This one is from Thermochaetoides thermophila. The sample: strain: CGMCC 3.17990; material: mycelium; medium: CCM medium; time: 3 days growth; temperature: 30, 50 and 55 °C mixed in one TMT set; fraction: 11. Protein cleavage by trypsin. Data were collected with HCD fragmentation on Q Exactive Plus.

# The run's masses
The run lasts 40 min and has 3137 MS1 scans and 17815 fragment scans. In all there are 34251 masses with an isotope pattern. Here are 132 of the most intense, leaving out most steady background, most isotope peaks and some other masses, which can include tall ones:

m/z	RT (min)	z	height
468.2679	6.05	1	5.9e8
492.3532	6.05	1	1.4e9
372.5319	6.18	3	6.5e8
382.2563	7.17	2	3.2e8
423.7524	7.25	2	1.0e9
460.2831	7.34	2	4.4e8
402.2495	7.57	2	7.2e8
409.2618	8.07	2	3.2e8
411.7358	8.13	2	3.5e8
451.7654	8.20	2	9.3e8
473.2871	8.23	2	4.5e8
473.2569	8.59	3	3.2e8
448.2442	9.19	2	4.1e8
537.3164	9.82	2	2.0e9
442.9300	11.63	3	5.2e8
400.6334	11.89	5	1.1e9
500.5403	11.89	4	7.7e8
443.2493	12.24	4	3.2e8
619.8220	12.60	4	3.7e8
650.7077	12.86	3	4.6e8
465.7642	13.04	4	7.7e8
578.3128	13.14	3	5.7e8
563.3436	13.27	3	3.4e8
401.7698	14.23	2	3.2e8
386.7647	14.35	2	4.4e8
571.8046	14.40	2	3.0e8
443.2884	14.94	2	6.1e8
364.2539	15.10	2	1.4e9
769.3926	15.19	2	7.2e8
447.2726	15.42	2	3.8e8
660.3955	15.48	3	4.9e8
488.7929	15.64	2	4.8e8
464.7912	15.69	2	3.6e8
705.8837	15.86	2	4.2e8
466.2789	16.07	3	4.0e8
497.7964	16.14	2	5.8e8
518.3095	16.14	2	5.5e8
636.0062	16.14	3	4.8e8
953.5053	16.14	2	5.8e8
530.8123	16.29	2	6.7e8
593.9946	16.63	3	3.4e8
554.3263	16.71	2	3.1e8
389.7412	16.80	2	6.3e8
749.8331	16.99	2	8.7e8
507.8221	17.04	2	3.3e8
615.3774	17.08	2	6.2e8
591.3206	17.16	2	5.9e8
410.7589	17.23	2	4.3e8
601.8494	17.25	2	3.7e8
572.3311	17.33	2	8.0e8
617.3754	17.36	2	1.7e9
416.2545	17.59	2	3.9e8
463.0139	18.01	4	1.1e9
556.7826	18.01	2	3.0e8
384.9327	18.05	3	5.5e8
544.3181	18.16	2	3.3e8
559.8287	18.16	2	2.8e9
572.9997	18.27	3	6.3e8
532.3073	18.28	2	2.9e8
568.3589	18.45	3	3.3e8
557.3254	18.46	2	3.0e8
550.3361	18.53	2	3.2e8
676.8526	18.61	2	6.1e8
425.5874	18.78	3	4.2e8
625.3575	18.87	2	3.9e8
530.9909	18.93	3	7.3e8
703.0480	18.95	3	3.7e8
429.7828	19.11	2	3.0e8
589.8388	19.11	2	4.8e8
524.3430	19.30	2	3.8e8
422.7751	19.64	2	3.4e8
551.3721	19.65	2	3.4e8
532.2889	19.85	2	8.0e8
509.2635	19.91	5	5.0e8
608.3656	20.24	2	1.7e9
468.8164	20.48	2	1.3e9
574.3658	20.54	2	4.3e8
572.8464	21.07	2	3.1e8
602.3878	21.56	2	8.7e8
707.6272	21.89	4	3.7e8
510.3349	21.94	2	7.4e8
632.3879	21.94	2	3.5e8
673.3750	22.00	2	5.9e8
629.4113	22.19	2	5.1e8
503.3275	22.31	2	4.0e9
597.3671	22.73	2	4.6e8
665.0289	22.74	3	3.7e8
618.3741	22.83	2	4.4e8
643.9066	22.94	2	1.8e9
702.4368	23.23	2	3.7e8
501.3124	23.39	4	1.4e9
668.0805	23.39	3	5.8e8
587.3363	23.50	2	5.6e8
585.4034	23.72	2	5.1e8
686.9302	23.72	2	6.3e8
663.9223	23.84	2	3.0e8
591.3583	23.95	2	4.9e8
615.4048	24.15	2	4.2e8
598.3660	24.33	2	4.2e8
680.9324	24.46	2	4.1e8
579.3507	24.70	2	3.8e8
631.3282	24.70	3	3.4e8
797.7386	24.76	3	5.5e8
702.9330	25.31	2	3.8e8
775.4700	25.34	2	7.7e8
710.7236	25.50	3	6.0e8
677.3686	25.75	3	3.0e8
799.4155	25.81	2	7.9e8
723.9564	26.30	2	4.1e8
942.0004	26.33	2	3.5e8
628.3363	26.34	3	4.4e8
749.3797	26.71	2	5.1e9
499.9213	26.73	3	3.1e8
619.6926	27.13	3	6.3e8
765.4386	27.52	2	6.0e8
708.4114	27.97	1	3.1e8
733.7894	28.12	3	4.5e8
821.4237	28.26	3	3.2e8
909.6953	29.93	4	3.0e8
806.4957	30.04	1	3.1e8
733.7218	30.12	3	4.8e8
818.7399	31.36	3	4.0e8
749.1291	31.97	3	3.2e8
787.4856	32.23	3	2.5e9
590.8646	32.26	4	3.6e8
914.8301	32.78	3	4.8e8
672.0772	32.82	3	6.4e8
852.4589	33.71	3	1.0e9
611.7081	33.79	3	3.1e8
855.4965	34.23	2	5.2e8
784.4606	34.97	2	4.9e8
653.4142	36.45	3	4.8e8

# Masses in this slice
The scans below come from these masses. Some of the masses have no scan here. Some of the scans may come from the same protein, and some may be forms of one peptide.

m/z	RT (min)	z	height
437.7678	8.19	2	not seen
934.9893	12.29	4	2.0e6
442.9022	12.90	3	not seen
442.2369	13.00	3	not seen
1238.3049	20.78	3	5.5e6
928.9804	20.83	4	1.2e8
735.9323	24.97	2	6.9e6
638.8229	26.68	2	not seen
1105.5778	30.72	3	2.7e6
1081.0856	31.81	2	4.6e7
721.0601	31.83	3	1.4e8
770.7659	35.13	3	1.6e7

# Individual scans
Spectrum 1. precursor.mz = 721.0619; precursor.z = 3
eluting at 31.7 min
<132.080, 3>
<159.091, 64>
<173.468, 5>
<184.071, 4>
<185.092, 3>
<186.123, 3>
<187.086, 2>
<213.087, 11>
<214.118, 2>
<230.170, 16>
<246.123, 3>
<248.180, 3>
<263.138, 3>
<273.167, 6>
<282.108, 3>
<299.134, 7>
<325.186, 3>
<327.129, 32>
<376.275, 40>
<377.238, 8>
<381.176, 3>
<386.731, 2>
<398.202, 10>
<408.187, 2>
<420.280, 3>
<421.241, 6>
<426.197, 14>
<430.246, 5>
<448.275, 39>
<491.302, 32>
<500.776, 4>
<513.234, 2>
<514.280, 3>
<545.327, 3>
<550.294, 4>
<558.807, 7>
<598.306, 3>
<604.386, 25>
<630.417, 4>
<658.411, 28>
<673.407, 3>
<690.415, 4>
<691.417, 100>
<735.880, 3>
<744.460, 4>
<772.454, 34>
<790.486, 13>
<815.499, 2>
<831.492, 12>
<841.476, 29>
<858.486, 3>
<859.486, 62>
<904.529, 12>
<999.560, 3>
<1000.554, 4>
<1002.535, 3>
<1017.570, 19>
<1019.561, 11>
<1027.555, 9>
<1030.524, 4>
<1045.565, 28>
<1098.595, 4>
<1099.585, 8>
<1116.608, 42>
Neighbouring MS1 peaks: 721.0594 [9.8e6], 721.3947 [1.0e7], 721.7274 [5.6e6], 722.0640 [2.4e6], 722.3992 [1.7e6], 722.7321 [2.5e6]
Annotation: 159.091 -> imm. W | 185.092 -> internal PD-CO | 186.123 -> internal NV-CO | 213.087 -> internal PD | 214.118 -> internal NV | 230.170 -> whole tag | 325.186 -> internal PLN | 327.129 -> internal PDN | 376.275 -> y1 | 377.238 -> b1 | 420.280 -> a2 | 426.197 -> internal PDNV | 448.275 -> b2 | 491.302 -> y2 | 545.327 -> b3 | 550.294 -> y8-NH3²⁺ | 558.807 -> y8²⁺ | 604.386 -> y3 | 630.417 -> a4 | 658.411 -> b4 | 673.407 -> y4-H2O | 691.417 -> y4 | 744.460 -> a5 | 772.454 -> b5 | 790.486 -> y5 | 831.492 -> a6 | 841.476 -> b6-H2O | 859.486 -> b6 | 904.529 -> y6 | 1002.535 -> y7-NH3 | 1017.570 -> a7 | 1019.561 -> y7 | 1027.555 -> b7-H2O | 1045.565 -> b7 | 1098.595 -> y8-H2O | 1099.585 -> y8-NH3 | 1116.608 -> y8
Ranked matches:
1. [TMT6plex]-FAPLNSWPDNVSLDK[TMT6plex]	0.99

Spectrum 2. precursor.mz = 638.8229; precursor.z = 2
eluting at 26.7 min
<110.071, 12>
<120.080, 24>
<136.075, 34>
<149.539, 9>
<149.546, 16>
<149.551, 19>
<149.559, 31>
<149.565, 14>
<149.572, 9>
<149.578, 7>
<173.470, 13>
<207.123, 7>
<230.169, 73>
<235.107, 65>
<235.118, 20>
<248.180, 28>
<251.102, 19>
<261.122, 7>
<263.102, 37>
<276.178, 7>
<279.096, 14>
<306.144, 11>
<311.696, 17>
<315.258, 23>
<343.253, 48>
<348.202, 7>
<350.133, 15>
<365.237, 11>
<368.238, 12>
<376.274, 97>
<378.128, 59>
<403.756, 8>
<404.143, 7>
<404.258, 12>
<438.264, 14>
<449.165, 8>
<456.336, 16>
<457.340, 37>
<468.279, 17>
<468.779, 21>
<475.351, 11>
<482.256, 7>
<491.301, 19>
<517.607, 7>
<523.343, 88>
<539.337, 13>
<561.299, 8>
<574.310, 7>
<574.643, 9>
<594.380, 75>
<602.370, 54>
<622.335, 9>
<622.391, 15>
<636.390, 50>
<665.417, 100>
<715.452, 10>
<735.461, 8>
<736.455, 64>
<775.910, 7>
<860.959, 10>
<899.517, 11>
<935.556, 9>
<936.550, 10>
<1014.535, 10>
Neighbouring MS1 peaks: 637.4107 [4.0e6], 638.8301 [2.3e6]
Annotation: 120.080 -> imm. F | 136.075 -> imm. Y | 230.169 -> whole tag | 235.107 -> a2 | 251.102 -> internal DY-CO | 263.102 -> b2 | 279.096 -> internal DY | 306.144 -> internal YAA | 350.133 -> a3 | 376.274 -> y1 | 378.128 -> b3 | 523.343 -> y2 | 594.380 -> y3 | 665.417 -> y4 | 736.455 -> y5 | 899.517 -> y6 | 1014.535 -> y7
Ranked matches:
1. DFDYAAAFK[TMT6plex]	0.99

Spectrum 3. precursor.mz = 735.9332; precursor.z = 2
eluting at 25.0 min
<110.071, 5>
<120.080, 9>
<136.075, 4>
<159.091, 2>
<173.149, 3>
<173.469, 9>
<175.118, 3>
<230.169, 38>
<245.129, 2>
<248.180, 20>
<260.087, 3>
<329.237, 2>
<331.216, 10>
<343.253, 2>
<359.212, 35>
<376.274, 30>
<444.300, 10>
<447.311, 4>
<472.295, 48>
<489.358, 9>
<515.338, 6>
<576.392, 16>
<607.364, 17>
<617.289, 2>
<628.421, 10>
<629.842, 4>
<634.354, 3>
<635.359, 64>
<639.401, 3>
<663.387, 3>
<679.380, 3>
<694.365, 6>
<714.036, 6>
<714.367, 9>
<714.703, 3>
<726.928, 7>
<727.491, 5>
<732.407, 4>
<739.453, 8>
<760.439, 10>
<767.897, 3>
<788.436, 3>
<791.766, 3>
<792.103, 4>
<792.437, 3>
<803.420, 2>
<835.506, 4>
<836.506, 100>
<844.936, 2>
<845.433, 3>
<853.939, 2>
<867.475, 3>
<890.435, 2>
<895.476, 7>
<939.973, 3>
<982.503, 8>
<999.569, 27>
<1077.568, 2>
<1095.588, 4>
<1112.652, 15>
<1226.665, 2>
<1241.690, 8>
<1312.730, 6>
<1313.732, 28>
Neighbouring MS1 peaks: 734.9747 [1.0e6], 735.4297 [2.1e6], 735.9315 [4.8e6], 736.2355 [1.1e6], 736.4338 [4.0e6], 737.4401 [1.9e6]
Annotation: 136.075 -> imm. Y | 230.169 -> whole tag | 331.216 -> a1 | 359.212 -> b1 | 376.274 -> y1 | 444.300 -> a2 | 472.295 -> b2 | 489.358 -> y2 | 576.392 -> y3 | 607.364 -> a3 | 635.359 -> b3 | 726.928 -> precursor-H2O²⁺ | 732.407 -> b4 | 739.453 -> y4 | 836.506 -> y5 | 867.475 -> a5 | 895.476 -> b5 | 982.503 -> b6 | 999.569 -> y6 | 1095.588 -> b7 | 1112.652 -> y7
Ranked matches:
1. [TMT6plex]-ELYPYSLK[TMT6plex]	0.99

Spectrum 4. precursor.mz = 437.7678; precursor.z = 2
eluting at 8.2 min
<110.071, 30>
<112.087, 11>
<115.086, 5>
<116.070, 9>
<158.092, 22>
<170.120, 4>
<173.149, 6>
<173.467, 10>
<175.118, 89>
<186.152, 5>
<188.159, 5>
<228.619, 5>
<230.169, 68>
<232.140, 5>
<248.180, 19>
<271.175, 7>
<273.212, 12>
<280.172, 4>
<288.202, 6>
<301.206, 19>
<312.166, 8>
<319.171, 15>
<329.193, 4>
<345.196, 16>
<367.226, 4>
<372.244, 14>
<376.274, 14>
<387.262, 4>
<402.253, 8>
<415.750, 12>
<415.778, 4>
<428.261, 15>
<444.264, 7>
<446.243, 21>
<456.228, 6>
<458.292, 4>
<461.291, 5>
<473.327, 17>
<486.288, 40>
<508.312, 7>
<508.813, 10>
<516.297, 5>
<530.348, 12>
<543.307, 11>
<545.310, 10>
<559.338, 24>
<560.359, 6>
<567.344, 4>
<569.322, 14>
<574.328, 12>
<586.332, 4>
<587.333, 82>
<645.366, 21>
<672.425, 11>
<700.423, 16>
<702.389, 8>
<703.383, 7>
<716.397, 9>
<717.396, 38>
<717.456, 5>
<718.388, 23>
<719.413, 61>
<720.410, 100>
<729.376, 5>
Annotation: 112.087 -> imm. R-NH3 | 158.092 -> y1-NH3 | 175.118 -> y1 | 230.169 -> whole tag | 271.175 -> y2-NH3 | 273.212 -> a1 | 288.202 -> y2 | 301.206 -> b1 | 372.244 -> b2 | 559.338 -> a5 | 569.322 -> b5-H2O | 574.328 -> y6 | 587.333 -> b5 | 672.425 -> a6 | 700.423 -> b6
Ranked matches:
1. [TMT6plex]-AATGGLR	0.95

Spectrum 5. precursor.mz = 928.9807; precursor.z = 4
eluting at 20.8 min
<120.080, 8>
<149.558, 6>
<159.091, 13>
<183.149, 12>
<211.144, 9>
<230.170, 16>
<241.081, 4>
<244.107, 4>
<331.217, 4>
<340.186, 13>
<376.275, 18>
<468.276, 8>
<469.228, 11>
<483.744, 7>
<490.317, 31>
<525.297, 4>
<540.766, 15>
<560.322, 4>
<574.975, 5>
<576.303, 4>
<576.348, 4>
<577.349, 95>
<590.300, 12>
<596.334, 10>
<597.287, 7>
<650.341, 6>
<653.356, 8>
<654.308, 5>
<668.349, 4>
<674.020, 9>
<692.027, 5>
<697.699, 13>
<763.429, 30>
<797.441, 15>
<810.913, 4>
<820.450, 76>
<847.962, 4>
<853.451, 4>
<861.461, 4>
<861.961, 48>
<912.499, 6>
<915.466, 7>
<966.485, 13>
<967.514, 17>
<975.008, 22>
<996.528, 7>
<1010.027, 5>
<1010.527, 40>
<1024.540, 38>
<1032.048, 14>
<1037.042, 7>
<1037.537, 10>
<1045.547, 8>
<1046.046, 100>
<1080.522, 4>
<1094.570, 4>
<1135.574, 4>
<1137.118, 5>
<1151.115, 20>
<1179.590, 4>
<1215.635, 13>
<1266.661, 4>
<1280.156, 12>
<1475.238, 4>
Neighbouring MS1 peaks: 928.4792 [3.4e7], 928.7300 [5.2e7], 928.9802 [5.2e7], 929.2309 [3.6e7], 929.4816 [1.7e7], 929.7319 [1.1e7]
Annotation: 120.080 -> imm. F | 159.091 -> imm. W | 183.149 -> internal PI-CO | 211.144 -> internal PI | 230.170 -> whole tag | 244.107 -> internal GW | 331.217 -> b1 | 340.186 -> internal PIE | 376.275 -> y1 | 468.276 -> b2 | 469.228 -> internal PIEE | 483.744 -> b8²⁺ | 490.317 -> y2 | 525.297 -> b3 | 540.766 -> b9²⁺ | 560.322 -> y3-NH3 | 574.975 -> b13³⁺ | 577.349 -> y3 | 590.300 -> b10²⁺ | 596.334 -> b4 | 597.287 -> internal PIEEQ | 650.341 -> b15³⁺ | 653.356 -> b5 | 654.308 -> internal PIEEQG | 674.020 -> b16³⁺ | 697.699 -> b17³⁺ | 763.429 -> y4 | 797.441 -> b12²⁺ | 810.913 -> y12²⁺ | 820.450 -> y5 | 853.451 -> b13-NH3²⁺ | 861.961 -> b13²⁺ | 915.466 -> b23³⁺ | 966.485 -> b8 | 967.514 -> y6 | 975.008 -> b15²⁺ | 1010.527 -> b16²⁺ | 1024.540 -> y7 | 1037.042 -> b17-H2O²⁺ | 1037.537 -> b17-NH3²⁺ | 1046.046 -> b17²⁺ | 1080.522 -> b9 | 1094.570 -> b18²⁺ | 1135.574 -> y8-NH3 | 1151.115 -> b19²⁺ | 1179.590 -> b10 | 1215.635 -> b20²⁺ | 1266.661 -> y19²⁺ | 1280.156 -> b21²⁺
Ranked matches:
1. [TMT6plex]-THGAGPTDNVGK[TMT6plex]EPEAAPIEEQGFGWSNK[TMT6plex] with an M+2 precursor	0.99

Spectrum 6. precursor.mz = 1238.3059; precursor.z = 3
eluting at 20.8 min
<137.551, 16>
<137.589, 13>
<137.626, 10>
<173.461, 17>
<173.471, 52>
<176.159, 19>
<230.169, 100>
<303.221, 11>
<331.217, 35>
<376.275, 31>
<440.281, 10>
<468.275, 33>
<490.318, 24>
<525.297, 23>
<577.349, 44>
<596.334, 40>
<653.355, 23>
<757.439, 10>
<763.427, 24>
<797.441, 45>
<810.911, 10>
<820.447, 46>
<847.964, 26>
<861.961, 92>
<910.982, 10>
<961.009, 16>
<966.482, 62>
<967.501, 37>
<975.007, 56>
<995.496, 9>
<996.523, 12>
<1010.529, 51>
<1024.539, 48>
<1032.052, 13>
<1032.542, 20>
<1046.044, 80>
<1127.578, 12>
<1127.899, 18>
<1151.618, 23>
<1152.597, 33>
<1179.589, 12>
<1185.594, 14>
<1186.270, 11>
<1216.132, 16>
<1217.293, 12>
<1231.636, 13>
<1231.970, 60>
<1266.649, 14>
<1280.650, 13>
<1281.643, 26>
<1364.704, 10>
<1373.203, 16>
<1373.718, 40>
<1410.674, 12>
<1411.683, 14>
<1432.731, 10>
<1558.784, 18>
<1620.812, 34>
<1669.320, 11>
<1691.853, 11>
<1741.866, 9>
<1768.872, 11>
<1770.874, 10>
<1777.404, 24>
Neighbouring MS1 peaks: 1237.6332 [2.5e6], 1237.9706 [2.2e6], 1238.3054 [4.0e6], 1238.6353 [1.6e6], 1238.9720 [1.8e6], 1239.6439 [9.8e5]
Annotation: 230.169 -> whole tag | 303.221 -> a1 | 331.217 -> b1 | 376.275 -> y1 | 440.281 -> a2 | 468.275 -> b2 | 490.318 -> y2 | 525.297 -> b3 | 577.349 -> y3 | 596.334 -> b4 | 653.355 -> b5 | 763.427 -> y4 | 797.441 -> b12²⁺ | 810.911 -> y12²⁺ | 820.447 -> y5 | 861.961 -> b13²⁺ | 966.482 -> b8 | 975.007 -> b15²⁺ | 1010.529 -> b16²⁺ | 1024.539 -> y7 | 1046.044 -> b17²⁺ | 1152.597 -> y8 | 1179.589 -> b10 | 1231.636 -> precursor-H2O³⁺ | 1231.970 -> precursor-NH3³⁺ | 1266.649 -> y19²⁺ | 1281.643 -> y9 | 1364.704 -> y21-NH3²⁺ | 1373.203 -> y21²⁺ | 1410.674 -> y10 | 1411.683 -> y10+i | 1558.784 -> b26-H2O²⁺ | 1620.812 -> y12 | 1691.853 -> y13
Ranked matches:
1. [TMT6plex]-THGAGPTDNVGK[TMT6plex]EPEAAPIEEQGFGWSNK[TMT6plex] with an M+2 precursor	0.99

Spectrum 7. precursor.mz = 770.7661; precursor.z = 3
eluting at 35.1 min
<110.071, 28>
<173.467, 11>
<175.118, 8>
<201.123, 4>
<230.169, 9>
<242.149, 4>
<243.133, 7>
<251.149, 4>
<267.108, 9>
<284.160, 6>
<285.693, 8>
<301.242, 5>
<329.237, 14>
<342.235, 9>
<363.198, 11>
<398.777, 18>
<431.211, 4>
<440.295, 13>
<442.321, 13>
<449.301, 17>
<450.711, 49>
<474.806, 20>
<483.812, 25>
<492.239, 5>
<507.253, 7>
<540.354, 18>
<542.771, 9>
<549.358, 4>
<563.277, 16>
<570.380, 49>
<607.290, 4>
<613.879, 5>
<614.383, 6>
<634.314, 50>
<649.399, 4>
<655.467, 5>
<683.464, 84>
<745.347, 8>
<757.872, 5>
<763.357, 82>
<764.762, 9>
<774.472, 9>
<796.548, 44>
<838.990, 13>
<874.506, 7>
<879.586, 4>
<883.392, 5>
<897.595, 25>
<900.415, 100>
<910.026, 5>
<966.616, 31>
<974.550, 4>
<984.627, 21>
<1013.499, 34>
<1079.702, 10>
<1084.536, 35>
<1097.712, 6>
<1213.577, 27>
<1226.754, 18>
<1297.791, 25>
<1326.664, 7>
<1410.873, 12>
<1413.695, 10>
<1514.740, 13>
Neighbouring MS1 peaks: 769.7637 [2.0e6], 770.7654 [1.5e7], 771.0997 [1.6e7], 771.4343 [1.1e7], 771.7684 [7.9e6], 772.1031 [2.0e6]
Annotation: 110.071 -> imm. H | 175.118 -> y1 | 201.123 -> internal SL | 230.169 -> whole tag | 242.149 -> internal IQ | 243.133 -> internal LE | 251.149 -> internal LH | 267.108 -> internal HE | 301.242 -> a1 | 329.237 -> b1 | 363.198 -> y3 | 431.211 -> internal TSLE | 442.321 -> b2 | 450.711 -> y8²⁺ | 492.239 -> y4 | 507.253 -> y9²⁺ | 542.771 -> y10²⁺ | 563.277 -> y5 | 570.380 -> b3 | 607.290 -> y11²⁺ | 634.314 -> y6 | 655.467 -> a4 | 683.464 -> b4 | 745.347 -> y7-H2O | 757.872 -> y14²⁺ | 763.357 -> y7 | 764.762 -> precursor-H2O³⁺ | 774.472 -> b12²⁺ | 796.548 -> b5 | 838.990 -> b13²⁺ | 874.506 -> b14²⁺ | 879.586 -> b6-H2O | 883.392 -> y8-NH3 | 897.595 -> b6 | 900.415 -> y8 | 910.026 -> b15²⁺ | 966.616 -> b7-H2O | 974.550 -> b16²⁺ | 984.627 -> b7 | 1013.499 -> y9 | 1079.702 -> b8-H2O | 1084.536 -> y10 | 1097.712 -> b8 | 1213.577 -> y11 | 1226.754 -> b9 | 1297.791 -> b10 | 1326.664 -> y12 | 1410.873 -> b11 | 1413.695 -> y13 | 1514.740 -> y14
Ranked matches:
1. [TMT6plex]-VIQIITSLEALHEAAETSR	0.99

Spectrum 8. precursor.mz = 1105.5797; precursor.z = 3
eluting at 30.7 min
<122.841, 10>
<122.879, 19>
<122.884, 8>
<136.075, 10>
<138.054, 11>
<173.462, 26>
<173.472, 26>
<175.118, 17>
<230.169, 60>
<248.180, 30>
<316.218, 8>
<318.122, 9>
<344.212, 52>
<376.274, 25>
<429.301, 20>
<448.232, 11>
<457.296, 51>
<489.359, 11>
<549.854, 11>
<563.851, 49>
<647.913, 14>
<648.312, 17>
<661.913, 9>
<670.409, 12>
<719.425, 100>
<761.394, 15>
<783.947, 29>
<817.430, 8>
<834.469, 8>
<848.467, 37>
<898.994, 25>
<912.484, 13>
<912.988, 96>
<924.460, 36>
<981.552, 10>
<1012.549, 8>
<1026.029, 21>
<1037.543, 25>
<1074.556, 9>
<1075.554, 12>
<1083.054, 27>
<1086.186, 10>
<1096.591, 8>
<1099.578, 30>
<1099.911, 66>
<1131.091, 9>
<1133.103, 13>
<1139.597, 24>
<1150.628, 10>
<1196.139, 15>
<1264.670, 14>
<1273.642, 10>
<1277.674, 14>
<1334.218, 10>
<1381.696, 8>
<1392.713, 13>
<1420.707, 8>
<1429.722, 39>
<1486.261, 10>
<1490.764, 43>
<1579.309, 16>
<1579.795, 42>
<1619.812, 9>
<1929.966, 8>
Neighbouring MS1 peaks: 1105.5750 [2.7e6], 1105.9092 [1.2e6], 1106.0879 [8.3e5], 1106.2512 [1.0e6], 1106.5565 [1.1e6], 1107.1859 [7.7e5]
Annotation: 136.075 -> imm. Y | 175.118 -> y1 | 230.169 -> whole tag | 316.218 -> a1 | 318.122 -> y2-NH3 | 344.212 -> b1 | 429.301 -> a2 | 448.232 -> y3 | 457.296 -> b2 | 563.851 -> b6²⁺ | 648.312 -> y5 | 661.913 -> b8²⁺ | 670.409 -> internal PSQK[TMT6plex] | 719.425 -> b9²⁺ | 761.394 -> y6 | 783.947 -> b10²⁺ | 848.467 -> b11²⁺ | 912.988 -> b12²⁺ | 924.460 -> y7 | 1026.029 -> b14²⁺ | 1037.543 -> y8 | 1083.054 -> b15²⁺ | 1099.578 -> precursor-H2O³⁺ | 1099.911 -> precursor-NH3³⁺ | 1131.091 -> b16-NH3²⁺ | 1139.597 -> b16²⁺ | 1150.628 -> y9 | 1196.139 -> b17²⁺ | 1264.670 -> y10 | 1273.642 -> y19²⁺ | 1277.674 -> b18²⁺ | 1334.218 -> b19²⁺ | 1420.707 -> y22-H2O²⁺ | 1429.722 -> y22²⁺ | 1486.261 -> y23²⁺ | 1490.764 -> y12 | 1619.812 -> y13
Ranked matches:
1. [TMT6plex]-NLPSQK[TMT6plex]PVDEEEPENLLYLAEIC[Carbamidomethyl]R	0.99

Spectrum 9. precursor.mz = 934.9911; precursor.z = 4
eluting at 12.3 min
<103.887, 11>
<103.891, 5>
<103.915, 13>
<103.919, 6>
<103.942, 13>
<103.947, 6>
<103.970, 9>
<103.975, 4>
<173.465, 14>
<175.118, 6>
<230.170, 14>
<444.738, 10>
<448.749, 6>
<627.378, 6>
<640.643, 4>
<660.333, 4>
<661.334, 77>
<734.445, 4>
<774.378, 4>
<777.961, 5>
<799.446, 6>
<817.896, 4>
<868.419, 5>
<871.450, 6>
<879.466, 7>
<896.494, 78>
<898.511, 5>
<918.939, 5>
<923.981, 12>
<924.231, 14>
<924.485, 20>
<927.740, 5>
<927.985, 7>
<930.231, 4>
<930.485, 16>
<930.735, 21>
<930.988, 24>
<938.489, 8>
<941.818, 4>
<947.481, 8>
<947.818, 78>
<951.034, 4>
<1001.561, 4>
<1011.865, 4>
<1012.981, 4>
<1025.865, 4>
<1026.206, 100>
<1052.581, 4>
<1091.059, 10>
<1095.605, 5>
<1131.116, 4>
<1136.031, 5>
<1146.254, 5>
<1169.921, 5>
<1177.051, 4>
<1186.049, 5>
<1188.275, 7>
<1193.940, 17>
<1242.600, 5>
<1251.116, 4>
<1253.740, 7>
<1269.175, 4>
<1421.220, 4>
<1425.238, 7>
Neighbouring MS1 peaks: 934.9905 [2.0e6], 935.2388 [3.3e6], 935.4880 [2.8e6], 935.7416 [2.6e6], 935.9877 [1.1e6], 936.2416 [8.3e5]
Annotation: 175.118 -> y1 | 230.170 -> whole tag | 444.738 -> b7²⁺ | 448.749 -> y8²⁺ | 627.378 -> y9²⁺ | 661.334 -> b5 | 734.445 -> y11²⁺ | 774.378 -> b14²⁺ | 777.961 -> y12²⁺ | 799.446 -> y7 | 817.896 -> b15²⁺ | 868.419 -> b16²⁺ | 871.450 -> b7-NH3 | 879.466 -> y8-NH3 | 896.494 -> y8 | 918.939 -> b17²⁺ | 930.485 -> precursor-H2O⁴⁺ | 930.735 -> precursor-NH3⁴⁺ | 930.988 -> precursor-NH3⁴⁺+i | 947.818 -> b25³⁺ | 951.034 -> y16²⁺ | 1001.561 -> y17²⁺ | 1012.981 -> b19²⁺ | 1026.206 -> y28³⁺ | 1095.605 -> y19²⁺ | 1131.116 -> y20²⁺ | 1146.254 -> y32³⁺ | 1177.051 -> b23-H2O²⁺ | 1186.049 -> b23²⁺ | 1188.275 -> b32³⁺ | 1242.600 -> b24²⁺ | 1253.740 -> y9 | 1421.220 -> b25²⁺ | 1425.238 -> y26²⁺
Ranked matches:
1. [TMT6plex]-AGSTDARPSESSTASTTTSSASTLK[TMT6plex]PPVTQAQR	0.99

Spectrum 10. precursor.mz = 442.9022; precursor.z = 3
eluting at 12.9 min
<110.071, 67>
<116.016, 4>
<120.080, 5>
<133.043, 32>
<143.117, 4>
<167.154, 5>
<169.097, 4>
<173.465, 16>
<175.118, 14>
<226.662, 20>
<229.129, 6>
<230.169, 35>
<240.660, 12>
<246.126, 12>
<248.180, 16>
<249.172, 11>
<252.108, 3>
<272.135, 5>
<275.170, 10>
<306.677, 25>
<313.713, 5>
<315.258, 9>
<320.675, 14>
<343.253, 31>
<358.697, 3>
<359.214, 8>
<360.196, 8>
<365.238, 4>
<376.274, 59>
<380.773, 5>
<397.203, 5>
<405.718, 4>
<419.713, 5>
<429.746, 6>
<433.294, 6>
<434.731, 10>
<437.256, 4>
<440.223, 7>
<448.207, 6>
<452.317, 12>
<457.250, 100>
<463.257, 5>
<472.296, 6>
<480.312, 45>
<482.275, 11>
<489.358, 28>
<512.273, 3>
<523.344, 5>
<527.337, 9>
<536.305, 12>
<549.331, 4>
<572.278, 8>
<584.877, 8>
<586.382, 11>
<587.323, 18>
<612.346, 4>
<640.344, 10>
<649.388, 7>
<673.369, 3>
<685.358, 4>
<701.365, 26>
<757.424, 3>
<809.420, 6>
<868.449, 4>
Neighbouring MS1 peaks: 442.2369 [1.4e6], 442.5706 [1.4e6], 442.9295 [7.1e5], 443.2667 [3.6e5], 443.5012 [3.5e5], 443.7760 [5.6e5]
Annotation: 110.071 -> imm. H | 133.043 -> imm. C(cam) | 169.097 -> internal PA | 175.118 -> y1 | 229.129 -> y4²⁺ | 230.169 -> whole tag | 240.660 -> b2²⁺ | 272.135 -> y2-NH3 | 315.258 -> a1 | 320.675 -> b3²⁺ | 343.253 -> b1 | 360.196 -> y3 | 434.731 -> b5²⁺ | 440.223 -> y4-NH3 | 452.317 -> a2 | 457.250 -> y4 | 480.312 -> b2 | 572.278 -> y5 | 612.346 -> a3 | 640.344 -> b3 | 685.358 -> y6 | 868.449 -> b5
Ranked matches:
1. [TMT6plex]-LHC[Carbamidomethyl]LDPANR with an M+2 precursor	0.90

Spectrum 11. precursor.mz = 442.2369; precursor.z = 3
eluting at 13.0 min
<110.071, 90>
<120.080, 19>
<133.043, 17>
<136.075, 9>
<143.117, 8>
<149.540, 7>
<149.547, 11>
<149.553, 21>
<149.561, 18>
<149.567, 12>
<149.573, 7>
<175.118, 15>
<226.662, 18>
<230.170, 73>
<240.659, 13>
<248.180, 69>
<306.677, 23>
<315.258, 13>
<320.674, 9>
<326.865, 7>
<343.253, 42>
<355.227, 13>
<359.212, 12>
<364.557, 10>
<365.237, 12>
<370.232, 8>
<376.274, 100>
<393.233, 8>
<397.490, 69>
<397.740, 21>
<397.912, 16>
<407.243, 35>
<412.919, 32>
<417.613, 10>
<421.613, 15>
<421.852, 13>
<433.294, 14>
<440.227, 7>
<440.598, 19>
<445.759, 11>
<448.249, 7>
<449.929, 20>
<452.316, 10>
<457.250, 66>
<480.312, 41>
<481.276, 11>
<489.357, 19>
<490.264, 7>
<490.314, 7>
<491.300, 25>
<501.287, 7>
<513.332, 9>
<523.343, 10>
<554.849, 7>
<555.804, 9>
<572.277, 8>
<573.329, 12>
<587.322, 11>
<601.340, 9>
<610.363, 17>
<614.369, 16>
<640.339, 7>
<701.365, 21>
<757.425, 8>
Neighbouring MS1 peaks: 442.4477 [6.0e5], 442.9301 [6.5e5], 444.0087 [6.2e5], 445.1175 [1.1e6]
Annotation: 110.071 -> imm. H | 133.043 -> imm. C(cam) | 175.118 -> y1 | 230.170 -> whole tag | 240.659 -> b2²⁺ | 315.258 -> a1 | 320.674 -> b3²⁺ | 343.253 -> b1 | 440.227 -> y4-NH3 | 452.316 -> a2 | 457.250 -> y4 | 480.312 -> b2 | 572.277 -> y5 | 640.339 -> b3
Ranked matches:
1. [TMT6plex]-LHC[Carbamidomethyl]LDPANR	0.99

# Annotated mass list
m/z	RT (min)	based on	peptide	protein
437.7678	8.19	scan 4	[TMT6plex]-AATGGLR	Putative rab guanyl-nucleotide exchange factor (G0RXR6)
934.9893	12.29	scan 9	[TMT6plex]-AGSTDARPSESSTASTTTSSASTLK[TMT6plex]PPVTQAQR	Putative rab guanyl-nucleotide exchange factor (G0RXR6)
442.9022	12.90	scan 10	[TMT6plex]-LHC[Carbamidomethyl]LDPANR with an M+2 precursor	Putative rab guanyl-nucleotide exchange factor (G0RXR6)
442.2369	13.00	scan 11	[TMT6plex]-LHC[Carbamidomethyl]LDPANR	Putative rab guanyl-nucleotide exchange factor (G0RXR6)
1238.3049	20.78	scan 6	[TMT6plex]-THGAGPTDNVGK[TMT6plex]EPEAAPIEEQGFGWSNK[TMT6plex] with an M+2 precursor	katG
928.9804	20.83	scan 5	[TMT6plex]-THGAGPTDNVGK[TMT6plex]EPEAAPIEEQGFGWSNK[TMT6plex] with an M+2 precursor	katG
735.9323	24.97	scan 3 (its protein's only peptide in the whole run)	[TMT6plex]-ELYPYSLK[TMT6plex]	Uncharacterized protein (G0SEG8) (rests on one peptide)
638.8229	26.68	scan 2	DFDYAAAFK[TMT6plex]	katG
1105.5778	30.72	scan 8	[TMT6plex]-NLPSQK[TMT6plex]PVDEEEPENLLYLAEIC[Carbamidomethyl]R	Putative rab guanyl-nucleotide exchange factor (G0RXR6)
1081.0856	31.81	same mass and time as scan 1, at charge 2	[TMT6plex]-FAPLNSWPDNVSLDK[TMT6plex]	katG
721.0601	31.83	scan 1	[TMT6plex]-FAPLNSWPDNVSLDK[TMT6plex]	katG
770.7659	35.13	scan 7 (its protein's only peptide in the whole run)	[TMT6plex]-VIQIITSLEALHEAAETSR	Fe2OG dioxygenase domain-containing protein (G0S9U3) (rests on one peptide)

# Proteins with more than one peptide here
- Scans 1, 2, 5 and 6: 3 peptides of Catalase-peroxidase (katG, G0SFS6, Chaetomium thermophilum). These scans cover residues 44-52, 112-126 and 264-292 of its 723 residues.
- Scans 4, 8, 9, 10 and 11: 4 peptides of Putative rab guanyl-nucleotide exchange factor (CTHT_0000130, G0RXR6, Chaetomium thermophilum). These scans cover residues 100-132, 500-523, 1059-1065 and 1379-1387 of its 1545 residues.